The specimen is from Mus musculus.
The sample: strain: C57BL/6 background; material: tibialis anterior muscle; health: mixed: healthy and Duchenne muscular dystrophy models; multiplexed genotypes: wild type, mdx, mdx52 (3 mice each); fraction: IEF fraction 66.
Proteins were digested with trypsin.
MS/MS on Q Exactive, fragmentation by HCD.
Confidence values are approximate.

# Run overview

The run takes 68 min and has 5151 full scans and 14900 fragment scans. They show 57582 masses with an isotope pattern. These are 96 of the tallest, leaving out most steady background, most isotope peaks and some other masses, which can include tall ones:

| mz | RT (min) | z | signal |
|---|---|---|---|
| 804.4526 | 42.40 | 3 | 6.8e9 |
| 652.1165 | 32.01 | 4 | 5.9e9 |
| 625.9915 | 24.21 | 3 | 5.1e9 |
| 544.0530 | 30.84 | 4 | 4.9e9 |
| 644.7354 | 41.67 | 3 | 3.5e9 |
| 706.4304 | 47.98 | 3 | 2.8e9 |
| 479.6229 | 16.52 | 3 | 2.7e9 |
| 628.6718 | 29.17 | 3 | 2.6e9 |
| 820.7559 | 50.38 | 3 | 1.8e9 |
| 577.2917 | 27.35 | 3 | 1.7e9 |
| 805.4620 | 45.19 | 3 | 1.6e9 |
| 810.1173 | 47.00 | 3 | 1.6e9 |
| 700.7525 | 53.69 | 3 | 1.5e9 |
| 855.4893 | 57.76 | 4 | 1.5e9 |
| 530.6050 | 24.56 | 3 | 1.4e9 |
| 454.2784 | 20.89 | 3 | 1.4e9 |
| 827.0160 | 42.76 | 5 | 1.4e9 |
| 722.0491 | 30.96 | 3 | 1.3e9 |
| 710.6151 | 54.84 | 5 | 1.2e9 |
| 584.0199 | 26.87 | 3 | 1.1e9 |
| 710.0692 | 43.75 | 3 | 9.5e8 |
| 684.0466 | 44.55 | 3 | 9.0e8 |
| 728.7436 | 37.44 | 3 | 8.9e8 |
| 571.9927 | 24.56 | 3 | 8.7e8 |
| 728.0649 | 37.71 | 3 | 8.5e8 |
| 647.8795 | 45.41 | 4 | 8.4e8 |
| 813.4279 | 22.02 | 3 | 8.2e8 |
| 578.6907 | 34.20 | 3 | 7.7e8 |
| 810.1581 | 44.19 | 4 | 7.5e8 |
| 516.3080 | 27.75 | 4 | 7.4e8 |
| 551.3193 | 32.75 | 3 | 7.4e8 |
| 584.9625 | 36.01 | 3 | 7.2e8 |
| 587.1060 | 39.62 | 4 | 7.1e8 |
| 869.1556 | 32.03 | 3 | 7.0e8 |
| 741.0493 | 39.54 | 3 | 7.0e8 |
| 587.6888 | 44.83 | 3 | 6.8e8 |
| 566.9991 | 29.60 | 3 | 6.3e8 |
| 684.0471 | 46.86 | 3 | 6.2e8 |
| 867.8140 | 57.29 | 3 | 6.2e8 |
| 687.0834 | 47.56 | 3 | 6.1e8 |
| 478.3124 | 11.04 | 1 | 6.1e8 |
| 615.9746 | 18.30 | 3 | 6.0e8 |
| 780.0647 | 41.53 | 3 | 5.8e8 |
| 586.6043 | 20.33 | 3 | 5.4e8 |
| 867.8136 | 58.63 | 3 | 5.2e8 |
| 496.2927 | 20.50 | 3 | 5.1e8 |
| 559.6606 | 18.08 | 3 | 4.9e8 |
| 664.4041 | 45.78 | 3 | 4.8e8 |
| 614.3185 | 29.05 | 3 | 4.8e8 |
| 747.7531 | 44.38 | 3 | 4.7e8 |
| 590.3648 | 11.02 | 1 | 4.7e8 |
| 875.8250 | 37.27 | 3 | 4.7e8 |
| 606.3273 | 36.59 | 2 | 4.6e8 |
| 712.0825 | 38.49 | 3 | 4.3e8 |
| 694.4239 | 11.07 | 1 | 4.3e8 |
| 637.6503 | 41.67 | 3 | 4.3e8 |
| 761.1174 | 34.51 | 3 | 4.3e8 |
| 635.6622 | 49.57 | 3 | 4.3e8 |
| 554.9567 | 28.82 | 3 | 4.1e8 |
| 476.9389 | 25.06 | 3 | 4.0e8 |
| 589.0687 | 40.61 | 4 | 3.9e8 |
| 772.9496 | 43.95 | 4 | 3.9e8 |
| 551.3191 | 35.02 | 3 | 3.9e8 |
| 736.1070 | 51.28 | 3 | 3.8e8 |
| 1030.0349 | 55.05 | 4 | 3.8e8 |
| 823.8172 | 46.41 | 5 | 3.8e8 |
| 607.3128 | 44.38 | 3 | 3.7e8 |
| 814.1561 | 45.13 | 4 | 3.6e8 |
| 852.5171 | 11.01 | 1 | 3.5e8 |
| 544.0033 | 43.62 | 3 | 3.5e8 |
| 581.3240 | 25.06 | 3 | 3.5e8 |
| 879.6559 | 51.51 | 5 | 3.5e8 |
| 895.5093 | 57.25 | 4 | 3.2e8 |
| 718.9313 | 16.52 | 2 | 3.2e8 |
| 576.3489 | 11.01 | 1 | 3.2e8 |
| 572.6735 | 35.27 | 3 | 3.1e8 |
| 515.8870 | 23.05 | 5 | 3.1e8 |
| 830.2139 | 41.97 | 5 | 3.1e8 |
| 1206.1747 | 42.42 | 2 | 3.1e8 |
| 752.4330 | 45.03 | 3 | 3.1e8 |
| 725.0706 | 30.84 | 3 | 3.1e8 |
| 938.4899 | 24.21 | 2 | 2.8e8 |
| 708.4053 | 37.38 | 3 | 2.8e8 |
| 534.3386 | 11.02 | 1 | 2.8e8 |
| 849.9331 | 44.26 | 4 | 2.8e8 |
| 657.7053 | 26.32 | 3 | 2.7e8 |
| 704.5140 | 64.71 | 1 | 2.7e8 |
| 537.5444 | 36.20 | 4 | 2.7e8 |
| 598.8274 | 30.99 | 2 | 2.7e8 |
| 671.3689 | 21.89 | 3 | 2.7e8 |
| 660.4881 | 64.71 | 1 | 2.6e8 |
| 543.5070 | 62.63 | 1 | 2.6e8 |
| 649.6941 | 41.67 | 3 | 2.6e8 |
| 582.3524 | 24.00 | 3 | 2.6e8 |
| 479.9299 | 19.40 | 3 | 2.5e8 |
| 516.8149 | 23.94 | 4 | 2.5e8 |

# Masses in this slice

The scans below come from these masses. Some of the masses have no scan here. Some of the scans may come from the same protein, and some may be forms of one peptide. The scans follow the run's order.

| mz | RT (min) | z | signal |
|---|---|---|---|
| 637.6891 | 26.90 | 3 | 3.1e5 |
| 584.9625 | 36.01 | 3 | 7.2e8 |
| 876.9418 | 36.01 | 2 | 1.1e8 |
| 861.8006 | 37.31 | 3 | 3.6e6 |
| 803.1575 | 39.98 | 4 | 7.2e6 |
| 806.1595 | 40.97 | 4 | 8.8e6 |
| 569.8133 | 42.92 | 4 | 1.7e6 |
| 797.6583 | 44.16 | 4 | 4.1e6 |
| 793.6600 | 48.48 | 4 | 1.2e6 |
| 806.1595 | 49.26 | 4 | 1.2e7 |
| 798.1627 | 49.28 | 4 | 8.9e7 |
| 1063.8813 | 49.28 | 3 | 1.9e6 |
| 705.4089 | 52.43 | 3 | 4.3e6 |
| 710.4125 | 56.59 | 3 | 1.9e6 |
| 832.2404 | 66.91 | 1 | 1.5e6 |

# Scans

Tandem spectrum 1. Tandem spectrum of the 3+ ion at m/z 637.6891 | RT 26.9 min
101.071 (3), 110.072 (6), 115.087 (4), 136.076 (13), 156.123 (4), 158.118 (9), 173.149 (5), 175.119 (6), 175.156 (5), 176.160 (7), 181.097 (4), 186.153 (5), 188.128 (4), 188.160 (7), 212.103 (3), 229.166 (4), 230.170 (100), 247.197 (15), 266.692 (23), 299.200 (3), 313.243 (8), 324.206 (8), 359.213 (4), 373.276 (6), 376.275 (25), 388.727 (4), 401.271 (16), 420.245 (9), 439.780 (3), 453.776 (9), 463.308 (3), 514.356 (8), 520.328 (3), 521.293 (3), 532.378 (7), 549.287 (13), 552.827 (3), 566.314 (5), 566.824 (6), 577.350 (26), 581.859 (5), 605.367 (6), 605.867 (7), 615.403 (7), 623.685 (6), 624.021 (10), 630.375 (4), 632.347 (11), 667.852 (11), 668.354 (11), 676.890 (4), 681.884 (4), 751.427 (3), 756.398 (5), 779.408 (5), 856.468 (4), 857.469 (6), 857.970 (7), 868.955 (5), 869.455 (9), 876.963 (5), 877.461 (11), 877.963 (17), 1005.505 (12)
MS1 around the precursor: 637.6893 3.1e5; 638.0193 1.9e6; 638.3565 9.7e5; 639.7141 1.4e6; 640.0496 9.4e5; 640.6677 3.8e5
Candidates:
1. [+229.1629]-W[+3.9949]EK[+229.1629]PESDGGSK[+229.1629] (prob. 90%)
From: Titin (Ttn, A2ASS6)
Assignments: intact tag (230.17), y_1 (376.28), b_1 (420.25), b_3++ (453.78), y_2 (463.31), y_3 (520.33), a_2 (521.29), b_2 (549.29), b_5++ (566.82), y_4 (577.35), b_7++ (667.85), b_7++ M+1 (668.35), y_9++ (681.88), y_6 (779.41), y_8 (1005.51)

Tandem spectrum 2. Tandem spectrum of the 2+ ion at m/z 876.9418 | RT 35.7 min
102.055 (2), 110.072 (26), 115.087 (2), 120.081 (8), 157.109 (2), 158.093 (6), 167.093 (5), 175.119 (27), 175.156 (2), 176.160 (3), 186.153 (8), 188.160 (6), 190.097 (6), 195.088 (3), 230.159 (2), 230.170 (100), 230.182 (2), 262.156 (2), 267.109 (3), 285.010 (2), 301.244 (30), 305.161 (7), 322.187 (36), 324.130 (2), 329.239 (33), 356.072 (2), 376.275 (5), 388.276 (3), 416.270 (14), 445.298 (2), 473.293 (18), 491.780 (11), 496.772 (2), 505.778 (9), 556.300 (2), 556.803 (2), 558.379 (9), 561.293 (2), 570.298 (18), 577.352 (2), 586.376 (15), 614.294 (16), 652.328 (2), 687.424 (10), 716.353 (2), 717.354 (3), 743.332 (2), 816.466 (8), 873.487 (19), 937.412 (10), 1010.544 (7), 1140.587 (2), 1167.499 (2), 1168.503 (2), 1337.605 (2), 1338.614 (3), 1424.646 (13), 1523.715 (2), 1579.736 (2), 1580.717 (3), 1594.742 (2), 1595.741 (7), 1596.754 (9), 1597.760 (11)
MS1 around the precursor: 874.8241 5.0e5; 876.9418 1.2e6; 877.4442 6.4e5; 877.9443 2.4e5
Candidates:
1. [+229.1629]-VSGLTEGHEYEFR (prob. 99%)
From: Titin (Ttn, A2ASS6)
Assignments: immonium E (102.06), immonium H (110.07), immonium F (120.08), y_1-H2O (157.11), y_1-NH3 (158.09), GH-CO internal (167.09), y_1 (175.12), GH internal (195.09), intact tag (230.17), HE internal (267.11), a_1 (301.24), y_2-NH3 (305.16), y_2 (322.19), EGH internal (324.13), b_1 (329.24), a_2 (388.28), b_2 (416.27), a_3 (445.30), b_3 (473.29), b_8-H2O++ (496.77), b_8++ (505.78), a_4 (558.38), b_9-H2O++ (561.29), b_9++ (570.30), b_4 (586.38), y_4 (614.29), b_5 (687.42), b_11++ (716.35), y_5 (743.33), b_6 (816.47), b_7 (873.49), y_7 (937.41), b_8 (1010.54), y_9 (1167.50), y_9 M+1 (1168.50), y_11 (1337.61), y_11 M+1 (1338.61), y_12 (1424.65)

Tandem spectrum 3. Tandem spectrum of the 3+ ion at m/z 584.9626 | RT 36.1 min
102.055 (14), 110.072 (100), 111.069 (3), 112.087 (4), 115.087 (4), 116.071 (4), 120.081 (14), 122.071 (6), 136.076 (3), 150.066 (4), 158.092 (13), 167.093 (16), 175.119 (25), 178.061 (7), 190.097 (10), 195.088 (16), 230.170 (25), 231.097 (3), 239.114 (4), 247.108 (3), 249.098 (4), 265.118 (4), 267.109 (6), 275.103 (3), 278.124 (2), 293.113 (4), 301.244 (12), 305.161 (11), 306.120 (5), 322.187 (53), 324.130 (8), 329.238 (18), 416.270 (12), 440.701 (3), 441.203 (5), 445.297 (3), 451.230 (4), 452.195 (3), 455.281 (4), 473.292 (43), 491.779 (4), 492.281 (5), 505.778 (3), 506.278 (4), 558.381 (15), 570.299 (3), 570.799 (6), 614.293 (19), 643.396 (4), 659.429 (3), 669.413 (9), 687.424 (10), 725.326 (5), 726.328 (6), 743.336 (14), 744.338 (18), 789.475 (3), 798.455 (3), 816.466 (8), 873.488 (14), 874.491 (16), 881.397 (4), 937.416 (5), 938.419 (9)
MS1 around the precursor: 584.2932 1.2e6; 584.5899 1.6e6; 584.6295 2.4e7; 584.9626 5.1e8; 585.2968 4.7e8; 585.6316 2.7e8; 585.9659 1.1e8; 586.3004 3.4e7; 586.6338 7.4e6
The same neutral mass as scan 2, at another charge and at about the same time. The peaks in common include that scan's b_7, b_8++, b_9++, y_1, y_2, y_4, y_5 and y_7.
Candidates:
1. [+229.1629]-VSGLTEGHEYEFR (prob. 99%)
From: Titin (Ttn, A2ASS6)
Assignments: immonium E (102.06), immonium H (110.07), immonium R-NH3 (112.09), immonium F (120.08), immonium Y (136.08), y_1-NH3 (158.09), GH-CO internal (167.09), y_1 (175.12), GH internal (195.09), intact tag (230.17), TE internal (231.10), HE-CO internal (239.11), HE-H2O internal (249.10), EY-CO internal (265.12), HE internal (267.11), EY-H2O internal (275.10), EY internal (293.11), a_1 (301.24), y_2-NH3 (305.16), EGH-H2O internal (306.12), y_2 (322.19), EGH internal (324.13), b_1 (329.24), b_2 (416.27), y_6++ (440.70), a_3 (445.30), y_3 (451.23), b_3-H2O (455.28), b_3 (473.29), b_8++ (505.78), b_9++ (570.30), y_4 (614.29), a_5 (659.43), b_5-H2O (669.41), b_5 (687.42), y_5-H2O (725.33), y_5 (743.34), b_6-H2O (798.46), b_6 (816.47), b_7 (873.49), y_7 (937.42)

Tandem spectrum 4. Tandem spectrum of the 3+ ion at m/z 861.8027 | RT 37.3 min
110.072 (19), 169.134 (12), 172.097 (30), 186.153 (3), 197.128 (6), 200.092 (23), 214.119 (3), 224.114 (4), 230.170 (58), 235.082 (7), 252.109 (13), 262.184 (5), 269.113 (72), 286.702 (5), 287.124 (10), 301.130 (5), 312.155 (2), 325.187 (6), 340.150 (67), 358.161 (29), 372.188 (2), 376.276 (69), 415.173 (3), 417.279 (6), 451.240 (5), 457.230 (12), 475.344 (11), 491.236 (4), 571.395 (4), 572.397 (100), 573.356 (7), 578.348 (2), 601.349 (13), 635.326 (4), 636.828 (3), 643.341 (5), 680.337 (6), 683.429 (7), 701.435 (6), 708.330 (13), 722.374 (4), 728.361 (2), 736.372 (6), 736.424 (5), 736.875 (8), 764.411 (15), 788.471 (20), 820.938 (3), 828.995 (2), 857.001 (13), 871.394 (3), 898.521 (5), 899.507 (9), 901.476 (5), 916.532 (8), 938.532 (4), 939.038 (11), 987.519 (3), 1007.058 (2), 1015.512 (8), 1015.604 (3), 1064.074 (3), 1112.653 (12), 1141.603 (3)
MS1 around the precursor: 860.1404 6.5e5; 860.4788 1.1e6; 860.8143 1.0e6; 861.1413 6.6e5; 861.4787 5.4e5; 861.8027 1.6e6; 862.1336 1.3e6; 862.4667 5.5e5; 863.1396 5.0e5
Candidates:
1. [+229.1629]-VSAVNHYGK[+100.0160]GEPVQSEPVK[+229.1629] (prob. 60%)
From: Titin (Ttn, A2ASS6), if the peptide is right
Assignments: immonium H (110.07), intact tag (230.17), y_3++ (286.70), PVQ internal (325.19), SAVN internal (372.19), y_1 (376.28), NHY internal (415.17), y_2 (475.34), y_3 (572.40), b_9++ (643.34), y_4-H2O (683.43), y_4 (701.44), b_11++ (736.37), b_11++ M+1 (736.88), y_5 (788.47), y_6-H2O (898.52), y_6-NH3 (899.51), y_6 (916.53), y_7 (1015.60), y_8 (1112.65)

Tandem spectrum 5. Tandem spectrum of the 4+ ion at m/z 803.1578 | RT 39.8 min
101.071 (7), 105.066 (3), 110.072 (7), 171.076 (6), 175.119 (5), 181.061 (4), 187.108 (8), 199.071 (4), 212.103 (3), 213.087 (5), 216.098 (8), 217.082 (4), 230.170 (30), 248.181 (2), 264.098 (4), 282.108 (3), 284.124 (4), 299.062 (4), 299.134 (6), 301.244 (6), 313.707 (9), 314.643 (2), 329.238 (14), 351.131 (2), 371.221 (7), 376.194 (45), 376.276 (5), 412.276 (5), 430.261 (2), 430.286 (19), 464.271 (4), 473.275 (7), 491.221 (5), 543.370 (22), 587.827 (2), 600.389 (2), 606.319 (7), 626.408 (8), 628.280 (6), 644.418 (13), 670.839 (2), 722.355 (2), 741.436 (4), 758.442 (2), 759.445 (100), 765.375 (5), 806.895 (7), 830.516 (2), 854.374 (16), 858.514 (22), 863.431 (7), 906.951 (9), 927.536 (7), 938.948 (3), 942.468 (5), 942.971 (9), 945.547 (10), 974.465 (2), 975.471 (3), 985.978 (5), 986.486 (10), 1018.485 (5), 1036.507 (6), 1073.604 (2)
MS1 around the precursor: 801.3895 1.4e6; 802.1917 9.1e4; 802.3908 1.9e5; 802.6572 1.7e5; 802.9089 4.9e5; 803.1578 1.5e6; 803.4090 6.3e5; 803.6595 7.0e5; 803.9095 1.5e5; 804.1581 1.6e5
Candidates:
1. [+229.1629]-VTLTDVSQTSASLM[+15.9949]W[+3.9949]EK[+229.1629]PEHDGGSR (prob. 80%)
From: Titin (Ttn, A2ASS6), if the peptide is right
Assignments: immonium Q (101.07), immonium H (110.07), y_1 (175.12), VS internal (187.11), TD-H2O internal (199.07), SQ internal (216.10), TD internal (217.08), intact tag (230.17), a_1 (301.24), y_6++ (314.64), b_1 (329.24), y_4 (376.19), b_2-H2O (412.28), b_2 (430.29), y_5 (491.22), b_3 (543.37), y_9++ (606.32), b_4-H2O (626.41), y_6 (628.28), b_4 (644.42), y_10++ (670.84), b_5-H2O (741.44), b_5 (759.45), a_6 (830.52), y_8 (854.37), b_6 (858.51), b_7-H2O (927.54), b_7 (945.55), y_16-CH4SO++ (986.49), y_16++ (1018.49), b_8 (1073.60)

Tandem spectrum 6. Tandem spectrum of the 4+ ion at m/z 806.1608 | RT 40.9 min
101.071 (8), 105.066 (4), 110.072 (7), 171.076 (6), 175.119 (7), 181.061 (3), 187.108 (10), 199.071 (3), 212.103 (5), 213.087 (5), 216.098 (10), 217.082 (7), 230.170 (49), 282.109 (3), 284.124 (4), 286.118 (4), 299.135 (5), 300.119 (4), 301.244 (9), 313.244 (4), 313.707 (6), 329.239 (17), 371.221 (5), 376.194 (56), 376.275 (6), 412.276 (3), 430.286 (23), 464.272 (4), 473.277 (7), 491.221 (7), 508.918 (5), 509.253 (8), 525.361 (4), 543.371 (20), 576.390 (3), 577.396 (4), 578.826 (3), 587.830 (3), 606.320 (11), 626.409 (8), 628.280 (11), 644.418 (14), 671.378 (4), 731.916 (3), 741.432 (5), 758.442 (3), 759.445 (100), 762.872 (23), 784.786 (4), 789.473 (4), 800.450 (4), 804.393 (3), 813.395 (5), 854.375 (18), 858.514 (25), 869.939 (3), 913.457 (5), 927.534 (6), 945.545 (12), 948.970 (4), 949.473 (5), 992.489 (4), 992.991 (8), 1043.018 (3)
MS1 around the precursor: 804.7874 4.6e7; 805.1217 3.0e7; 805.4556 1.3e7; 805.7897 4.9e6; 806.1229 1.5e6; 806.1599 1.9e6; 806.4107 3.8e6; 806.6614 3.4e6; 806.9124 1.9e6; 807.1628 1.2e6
Candidates:
1. [+229.1629]-VTLTDVSQTSASLM[+15.9949]W[+15.9949]EK[+229.1629]PEHDGGSR (prob. 65%)
From: Titin (Ttn, A2ASS6), if the peptide is right
Assignments: immonium Q (101.07), immonium H (110.07), y_1 (175.12), VS internal (187.11), TD-H2O internal (199.07), SQ internal (216.10), TD internal (217.08), intact tag (230.17), a_1 (301.24), b_1 (329.24), y_4 (376.19), b_2-H2O (412.28), b_2 (430.29), y_5 (491.22), b_3-H2O (525.36), b_3 (543.37), y_9++ (606.32), b_4-H2O (626.41), y_6 (628.28), b_4 (644.42), b_5-H2O (741.43), b_5 (759.45), y_11-H2O++ (762.87), y_8 (854.38), b_6 (858.51), b_7-H2O (927.53), b_7 (945.55), b_21+++ (949.47)

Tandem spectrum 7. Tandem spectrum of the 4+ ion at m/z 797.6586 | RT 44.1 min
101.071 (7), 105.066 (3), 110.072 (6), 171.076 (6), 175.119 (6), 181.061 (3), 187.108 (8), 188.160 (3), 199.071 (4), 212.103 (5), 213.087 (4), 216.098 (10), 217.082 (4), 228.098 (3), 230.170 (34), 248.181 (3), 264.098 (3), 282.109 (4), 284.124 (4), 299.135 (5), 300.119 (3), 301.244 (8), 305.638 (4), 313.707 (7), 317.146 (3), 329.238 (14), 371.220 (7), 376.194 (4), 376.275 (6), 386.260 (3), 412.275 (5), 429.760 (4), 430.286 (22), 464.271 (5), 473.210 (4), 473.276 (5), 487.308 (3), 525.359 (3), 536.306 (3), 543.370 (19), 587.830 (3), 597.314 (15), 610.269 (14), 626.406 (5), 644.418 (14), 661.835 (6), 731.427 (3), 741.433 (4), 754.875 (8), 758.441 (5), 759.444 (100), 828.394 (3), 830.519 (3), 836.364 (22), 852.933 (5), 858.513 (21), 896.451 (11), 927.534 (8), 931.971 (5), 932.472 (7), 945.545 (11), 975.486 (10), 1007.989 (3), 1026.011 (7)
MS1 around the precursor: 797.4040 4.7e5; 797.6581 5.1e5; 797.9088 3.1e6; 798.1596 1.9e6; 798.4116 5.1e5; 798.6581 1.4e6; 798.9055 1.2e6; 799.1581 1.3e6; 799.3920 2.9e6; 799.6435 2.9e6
Candidates:
1. [+229.1629]-VTLTDVSQTSASLM[+15.9949]WEK[+229.1629]PEHD[-18.0106]GGSR (prob. 85%)
From: Titin (Ttn, A2ASS6)
Assignments: immonium Q (101.07), immonium H (110.07), y_1 (175.12), VS internal (187.11), TD-H2O internal (199.07), SQ internal (216.10), TD internal (217.08), intact tag (230.17), SQT-H2O internal (299.14), a_1 (301.24), y_6++ (305.64), SQT internal (317.15), b_1 (329.24), y_4 (376.19), b_2-H2O (412.28), b_2 (430.29), y_5 (473.21), EK[+229.1629] internal (487.31), b_3-H2O (525.36), b_3 (543.37), y_9++ (597.31), y_6 (610.27), b_4-H2O (626.41), b_4 (644.42), y_10++ (661.84), b_5-H2O (741.43), y_11++ (754.88), b_5 (759.44), y_12++ (828.39), a_6 (830.52), y_8 (836.36), b_6 (858.51), b_7-H2O (927.53), b_7 (945.55)

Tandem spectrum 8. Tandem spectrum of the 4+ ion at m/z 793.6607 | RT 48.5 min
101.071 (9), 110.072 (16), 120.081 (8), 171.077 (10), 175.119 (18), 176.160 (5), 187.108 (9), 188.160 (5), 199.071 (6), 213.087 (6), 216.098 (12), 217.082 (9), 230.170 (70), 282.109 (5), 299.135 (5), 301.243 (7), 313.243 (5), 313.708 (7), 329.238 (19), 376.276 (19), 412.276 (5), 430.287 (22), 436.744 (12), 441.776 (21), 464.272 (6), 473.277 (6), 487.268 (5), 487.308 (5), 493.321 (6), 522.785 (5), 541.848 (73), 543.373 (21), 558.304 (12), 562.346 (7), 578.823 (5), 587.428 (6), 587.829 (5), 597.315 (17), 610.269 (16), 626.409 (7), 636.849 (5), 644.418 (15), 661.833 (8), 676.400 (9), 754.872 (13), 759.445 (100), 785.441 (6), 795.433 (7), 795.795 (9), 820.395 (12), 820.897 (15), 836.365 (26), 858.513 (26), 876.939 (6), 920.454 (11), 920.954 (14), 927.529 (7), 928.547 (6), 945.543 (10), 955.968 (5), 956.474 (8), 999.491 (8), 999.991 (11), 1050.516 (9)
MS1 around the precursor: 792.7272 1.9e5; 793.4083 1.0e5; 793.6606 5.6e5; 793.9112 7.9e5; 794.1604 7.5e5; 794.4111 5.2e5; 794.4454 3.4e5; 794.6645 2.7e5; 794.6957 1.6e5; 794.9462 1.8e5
Relative to scan 7, the neutral mass is about 15.99 Da lighter. The peaks in common include scan 7's b_6, b_7, y_1, y_6, y_8, y_9++, y_10++ and y_11++. Moved by the same mass, divided by the ion's charge: that scan's y_12++ to 820.40.
Candidates:
1. [+229.1629]-VTLTDVSQTSASLMWEK[+229.1629]PEHD[-18.0106]GGSR (prob. 60%)
2. [+229.1629]-VTLTDVSQTSASLMWEK[+229.1629]PEHDGGS[-18.0106]R (prob. 25%)
Too few site-determining ions to place the modification firmly.
From: Titin (Ttn, A2ASS6)
Assignments (best match): immonium Q (101.07), immonium H (110.07), y_1 (175.12), VS internal (187.11), TD-H2O internal (199.07), SQ internal (216.10), TD internal (217.08), intact tag (230.17), a_1 (301.24), b_1 (329.24), b_2-H2O (412.28), b_2 (430.29), EK[+229.1629] internal (487.31), b_3 (543.37), y_9++ (597.32), y_6 (610.27), b_4-H2O (626.41), b_4 (644.42), y_10++ (661.83), y_11++ (754.87), b_5 (759.45), y_12++ (820.40), y_12++ M+1 (820.90), y_8 (836.37), b_6 (858.51), y_13++ (876.94), y_14++ (920.45), y_14++ M+1 (920.95), b_7-H2O (927.53), b_7 (945.54), y_15++ (955.97), y_15++ M+1 (956.47), y_16++ (999.49), y_16++ M+1 (999.99)

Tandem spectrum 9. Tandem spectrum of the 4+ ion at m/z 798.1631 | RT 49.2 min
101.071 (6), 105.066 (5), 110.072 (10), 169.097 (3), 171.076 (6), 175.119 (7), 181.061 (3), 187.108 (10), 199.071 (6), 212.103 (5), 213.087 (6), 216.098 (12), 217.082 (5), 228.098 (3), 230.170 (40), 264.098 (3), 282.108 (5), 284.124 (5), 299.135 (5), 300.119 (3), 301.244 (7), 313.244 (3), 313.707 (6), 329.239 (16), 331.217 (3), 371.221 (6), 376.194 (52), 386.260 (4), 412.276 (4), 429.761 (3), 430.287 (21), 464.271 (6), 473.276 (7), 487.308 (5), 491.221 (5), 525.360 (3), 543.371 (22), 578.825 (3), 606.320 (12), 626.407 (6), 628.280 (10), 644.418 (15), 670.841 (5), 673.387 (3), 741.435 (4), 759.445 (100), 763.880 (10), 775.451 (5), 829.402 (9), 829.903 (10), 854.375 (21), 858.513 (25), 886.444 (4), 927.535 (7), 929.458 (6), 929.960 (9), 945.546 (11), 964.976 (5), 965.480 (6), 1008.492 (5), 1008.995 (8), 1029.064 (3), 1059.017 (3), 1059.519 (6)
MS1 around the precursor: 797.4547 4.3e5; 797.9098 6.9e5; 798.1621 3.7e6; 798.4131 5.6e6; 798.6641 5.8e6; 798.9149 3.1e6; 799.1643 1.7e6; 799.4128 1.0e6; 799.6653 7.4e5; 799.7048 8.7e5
Against scan 7, the neutral mass is about 2.02 Da heavier. The peaks in common include that scan's b_2, b_3, b_4, b_5, b_6, b_7, y_1 and y_4. Moved by the same mass, divided by the ion's charge: scan 7's y_12++ to 829.40.
Candidates:
1. [+229.1629]-VTLTDVSQTSASLMWEK[+229.1629]PEHDGGSR (prob. 99%)
From: Titin (Ttn, A2ASS6)
Assignments: immonium Q (101.07), immonium H (110.07), VS-H2O internal (169.10), y_1 (175.12), VS internal (187.11), TD-H2O internal (199.07), SQ internal (216.10), TD internal (217.08), intact tag (230.17), a_1 (301.24), b_1 (329.24), y_4 (376.19), b_2-H2O (412.28), b_2 (430.29), EK[+229.1629] internal (487.31), y_5 (491.22), b_3-H2O (525.36), b_3 (543.37), y_9++ (606.32), b_4-H2O (626.41), y_6 (628.28), b_4 (644.42), y_10++ (670.84), WEK[+229.1629] internal (673.39), b_5-H2O (741.44), b_5 (759.45), y_11++ (763.88), y_12++ (829.40), y_12++ M+1 (829.90), y_8 (854.38), b_6 (858.51), b_7-H2O (927.54), y_14++ (929.46), y_14++ M+1 (929.96), b_7 (945.55), y_15++ (964.98), y_15++ M+1 (965.48), y_16++ (1008.49), y_16++ M+1 (1009.00), y_17++ (1059.02), y_17++ M+1 (1059.52)

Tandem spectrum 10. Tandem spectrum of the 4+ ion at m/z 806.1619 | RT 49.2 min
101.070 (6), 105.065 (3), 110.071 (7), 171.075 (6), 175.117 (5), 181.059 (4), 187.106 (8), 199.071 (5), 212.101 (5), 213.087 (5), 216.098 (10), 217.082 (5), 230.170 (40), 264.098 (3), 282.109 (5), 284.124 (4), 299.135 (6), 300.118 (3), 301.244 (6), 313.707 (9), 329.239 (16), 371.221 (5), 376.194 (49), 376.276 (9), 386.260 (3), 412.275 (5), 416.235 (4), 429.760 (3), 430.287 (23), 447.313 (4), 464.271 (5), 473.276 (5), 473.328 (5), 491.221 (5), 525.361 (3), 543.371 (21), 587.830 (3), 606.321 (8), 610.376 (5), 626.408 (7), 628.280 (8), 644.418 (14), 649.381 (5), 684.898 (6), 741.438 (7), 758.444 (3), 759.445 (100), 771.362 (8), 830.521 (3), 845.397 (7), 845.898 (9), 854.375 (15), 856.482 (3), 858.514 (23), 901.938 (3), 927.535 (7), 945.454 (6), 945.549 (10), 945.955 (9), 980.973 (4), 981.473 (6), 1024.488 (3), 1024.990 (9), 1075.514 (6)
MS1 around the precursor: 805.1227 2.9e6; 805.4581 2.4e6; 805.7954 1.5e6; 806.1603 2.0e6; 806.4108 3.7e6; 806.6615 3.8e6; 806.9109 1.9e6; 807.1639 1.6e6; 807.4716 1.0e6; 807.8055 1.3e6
Compared with scan 9, this peptide measures about 32.00 Da heavier. Recurring here: that scan's b_6, b_7, y_1, y_4, y_5, y_6, y_8 and y_9++. Shifted by that mass, divided by the ion's charge: scan 9's y_12++ to 845.40, y_14++ to 945.45, y_15++ to 980.97, y_16++ to 1024.49.
Candidates:
1. [+229.1629]-VTLTDVSQTSASLM[+15.9949]W[+15.9949]EK[+229.1629]PEHDGGSR (prob. 75%)
From: Titin (Ttn, A2ASS6), if the peptide is right
Assignments: immonium Q (101.07), immonium H (110.07), y_1 (175.12), VS internal (187.11), TD-H2O internal (199.07), SQ internal (216.10), TD internal (217.08), intact tag (230.17), a_1 (301.24), b_1 (329.24), y_4 (376.19), b_2-H2O (412.28), b_2 (430.29), y_5 (491.22), b_3-H2O (525.36), b_3 (543.37), y_9++ (606.32), b_4-H2O (626.41), y_6 (628.28), b_4 (644.42), b_5-H2O (741.44), b_5 (759.45), a_6 (830.52), y_12++ (845.40), y_12++ M+1 (845.90), y_8 (854.38), b_6 (858.51), y_13++ (901.94), b_7-H2O (927.54), y_14++ (945.45), b_7 (945.55), y_14++ M+1 (945.96), y_15++ (980.97), y_15++ M+1 (981.47), y_16++ (1024.49)

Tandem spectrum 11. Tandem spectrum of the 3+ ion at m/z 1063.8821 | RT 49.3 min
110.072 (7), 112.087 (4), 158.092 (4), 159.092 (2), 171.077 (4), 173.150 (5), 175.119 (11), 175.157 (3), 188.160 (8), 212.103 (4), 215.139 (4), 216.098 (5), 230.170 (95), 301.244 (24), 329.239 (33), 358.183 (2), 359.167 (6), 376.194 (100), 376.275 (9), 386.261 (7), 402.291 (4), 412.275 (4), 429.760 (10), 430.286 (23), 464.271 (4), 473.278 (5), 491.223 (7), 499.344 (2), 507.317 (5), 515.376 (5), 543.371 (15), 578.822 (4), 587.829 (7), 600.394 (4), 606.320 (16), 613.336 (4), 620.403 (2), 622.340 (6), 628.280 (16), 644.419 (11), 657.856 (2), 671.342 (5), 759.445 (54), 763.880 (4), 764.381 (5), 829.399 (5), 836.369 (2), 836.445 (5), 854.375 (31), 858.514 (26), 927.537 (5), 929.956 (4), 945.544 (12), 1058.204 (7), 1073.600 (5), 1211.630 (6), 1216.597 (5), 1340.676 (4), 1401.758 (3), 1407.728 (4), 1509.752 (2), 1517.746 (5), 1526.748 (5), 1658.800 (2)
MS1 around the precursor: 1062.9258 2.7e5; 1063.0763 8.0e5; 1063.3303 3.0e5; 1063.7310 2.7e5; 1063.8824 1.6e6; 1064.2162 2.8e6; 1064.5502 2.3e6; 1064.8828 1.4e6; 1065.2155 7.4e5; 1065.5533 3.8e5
Same neutral mass as scan 9, in a different charge state and at about the same time. Recurring here: scan 9's y_1, y_4, y_5, y_6, y_8, y_9++, y_11++ and y_12++.
Candidates:
1. [+229.1629]-VTLTDVSQTSASLMWEK[+229.1629]PEHDGGSR (prob. 99%)
From: Titin (Ttn, A2ASS6)
Assignments: immonium H (110.07), immonium R-NH3 (112.09), y_1-NH3 (158.09), immonium W (159.09), y_1 (175.12), TL internal (215.14), SQ internal (216.10), intact tag (230.17), a_1 (301.24), b_1 (329.24), y_4-H2O (358.18), y_4-NH3 (359.17), y_4 (376.19), a_2 (402.29), b_2-H2O (412.28), b_2 (430.29), y_5 (491.22), a_3 (515.38), b_3 (543.37), y_9++ (606.32), y_6 (628.28), b_4 (644.42), b_5 (759.45), y_11++ (763.88), y_11++ M+1 (764.38), y_12++ (829.40), y_8-H2O (836.37), y_8 (854.38), b_6 (858.51), b_7-H2O (927.54), b_7 (945.54), p-NH3+++ (1058.20), b_8 (1073.60), y_9 (1211.63), y_10 (1340.68), b_21++ (1407.73), y_11 (1526.75)

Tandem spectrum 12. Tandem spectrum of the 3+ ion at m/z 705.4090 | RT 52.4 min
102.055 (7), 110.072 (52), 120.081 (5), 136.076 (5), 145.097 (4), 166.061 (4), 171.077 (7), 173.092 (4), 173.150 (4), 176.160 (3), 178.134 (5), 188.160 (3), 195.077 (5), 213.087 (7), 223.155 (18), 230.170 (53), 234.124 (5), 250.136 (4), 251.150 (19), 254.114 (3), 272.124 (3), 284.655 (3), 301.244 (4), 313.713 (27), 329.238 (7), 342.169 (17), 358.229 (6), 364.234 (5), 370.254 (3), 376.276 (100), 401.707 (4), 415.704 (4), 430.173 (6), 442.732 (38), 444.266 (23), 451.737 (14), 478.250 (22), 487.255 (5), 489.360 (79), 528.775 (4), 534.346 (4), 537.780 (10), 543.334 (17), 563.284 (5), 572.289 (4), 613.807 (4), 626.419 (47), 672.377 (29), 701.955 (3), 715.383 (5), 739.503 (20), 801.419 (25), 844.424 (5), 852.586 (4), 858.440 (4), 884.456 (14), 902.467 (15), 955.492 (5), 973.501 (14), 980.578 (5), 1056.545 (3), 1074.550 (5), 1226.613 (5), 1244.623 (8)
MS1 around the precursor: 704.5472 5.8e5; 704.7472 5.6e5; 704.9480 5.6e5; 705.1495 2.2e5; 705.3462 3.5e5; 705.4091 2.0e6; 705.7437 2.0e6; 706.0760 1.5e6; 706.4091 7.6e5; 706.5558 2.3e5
Candidates:
1. [+229.1629]-VN[+0.9840]VEETATSTILHIK[+229.1629] (prob. 99%)
From: Titin (Ttn, A2ASS6)
Assignments: immonium E (102.06), immonium H (110.07), TA-CO internal (145.10), TA internal (173.09), LH-CO internal (223.16), intact tag (230.17), LH internal (251.15), a_1 (301.24), y_3++ (313.71), b_1 (329.24), ILH internal (364.23), y_4++ (370.25), y_1 (376.28), b_2 (444.27), y_2 (489.36), b_3 (543.33), y_3 (626.42), b_4 (672.38), y_4 (739.50), b_5 (801.42), y_5 (852.59), b_6-H2O (884.46), b_6 (902.47), b_7-H2O (955.49), b_7 (973.50), b_8-H2O (1056.55), b_8 (1074.55), b_10-H2O (1244.62)

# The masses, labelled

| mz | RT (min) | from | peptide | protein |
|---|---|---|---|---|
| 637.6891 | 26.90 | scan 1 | [+229.1629]-W[+3.9949]EK[+229.1629]PESDGGSK[+229.1629] | Ttn |
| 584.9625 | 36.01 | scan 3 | [+229.1629]-VSGLTEGHEYEFR | Ttn |
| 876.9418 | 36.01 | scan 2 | [+229.1629]-VSGLTEGHEYEFR | Ttn |
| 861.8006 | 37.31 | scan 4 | [+229.1629]-VSAVNHYGK[+100.0160]GEPVQSEPVK[+229.1629] (uncertain) | Ttn, if the peptide is right |
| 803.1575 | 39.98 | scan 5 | [+229.1629]-VTLTDVSQTSASLM[+15.9949]W[+3.9949]EK[+229.1629]PEHDGGSR (uncertain) | Ttn, if the peptide is right |
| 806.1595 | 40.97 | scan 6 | [+229.1629]-VTLTDVSQTSASLM[+15.9949]W[+15.9949]EK[+229.1629]PEHDGGSR (uncertain) | Ttn, if the peptide is right |
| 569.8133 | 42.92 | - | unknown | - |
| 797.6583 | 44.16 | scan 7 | [+229.1629]-VTLTDVSQTSASLM[+15.9949]WEK[+229.1629]PEHD[-18.0106]GGSR | Ttn |
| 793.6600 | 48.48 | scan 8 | [+229.1629]-VTLTDVSQTSASLMWEK[+229.1629]PEHD[-18.0106]GGSR (site uncertain) | Ttn |
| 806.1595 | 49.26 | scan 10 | [+229.1629]-VTLTDVSQTSASLM[+15.9949]W[+15.9949]EK[+229.1629]PEHDGGSR (uncertain) | Ttn, if the peptide is right |
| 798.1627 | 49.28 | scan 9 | [+229.1629]-VTLTDVSQTSASLMWEK[+229.1629]PEHDGGSR | Ttn |
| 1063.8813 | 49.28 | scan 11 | [+229.1629]-VTLTDVSQTSASLMWEK[+229.1629]PEHDGGSR | Ttn |
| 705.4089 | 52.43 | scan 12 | [+229.1629]-VN[+0.9840]VEETATSTILHIK[+229.1629] | Ttn |
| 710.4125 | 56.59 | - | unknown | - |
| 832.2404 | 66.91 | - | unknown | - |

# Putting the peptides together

- Scans 1, 2, 3, 7, 8, 9, 11 and 12: 4 peptides of Titin (Ttn, A2ASS6). These scans cover residues 23505-23517, 26008-26032, 26147-26161 and 27105-27115 of its 35213 residues. Scans 4, 5, 6 and 10 may belong here too.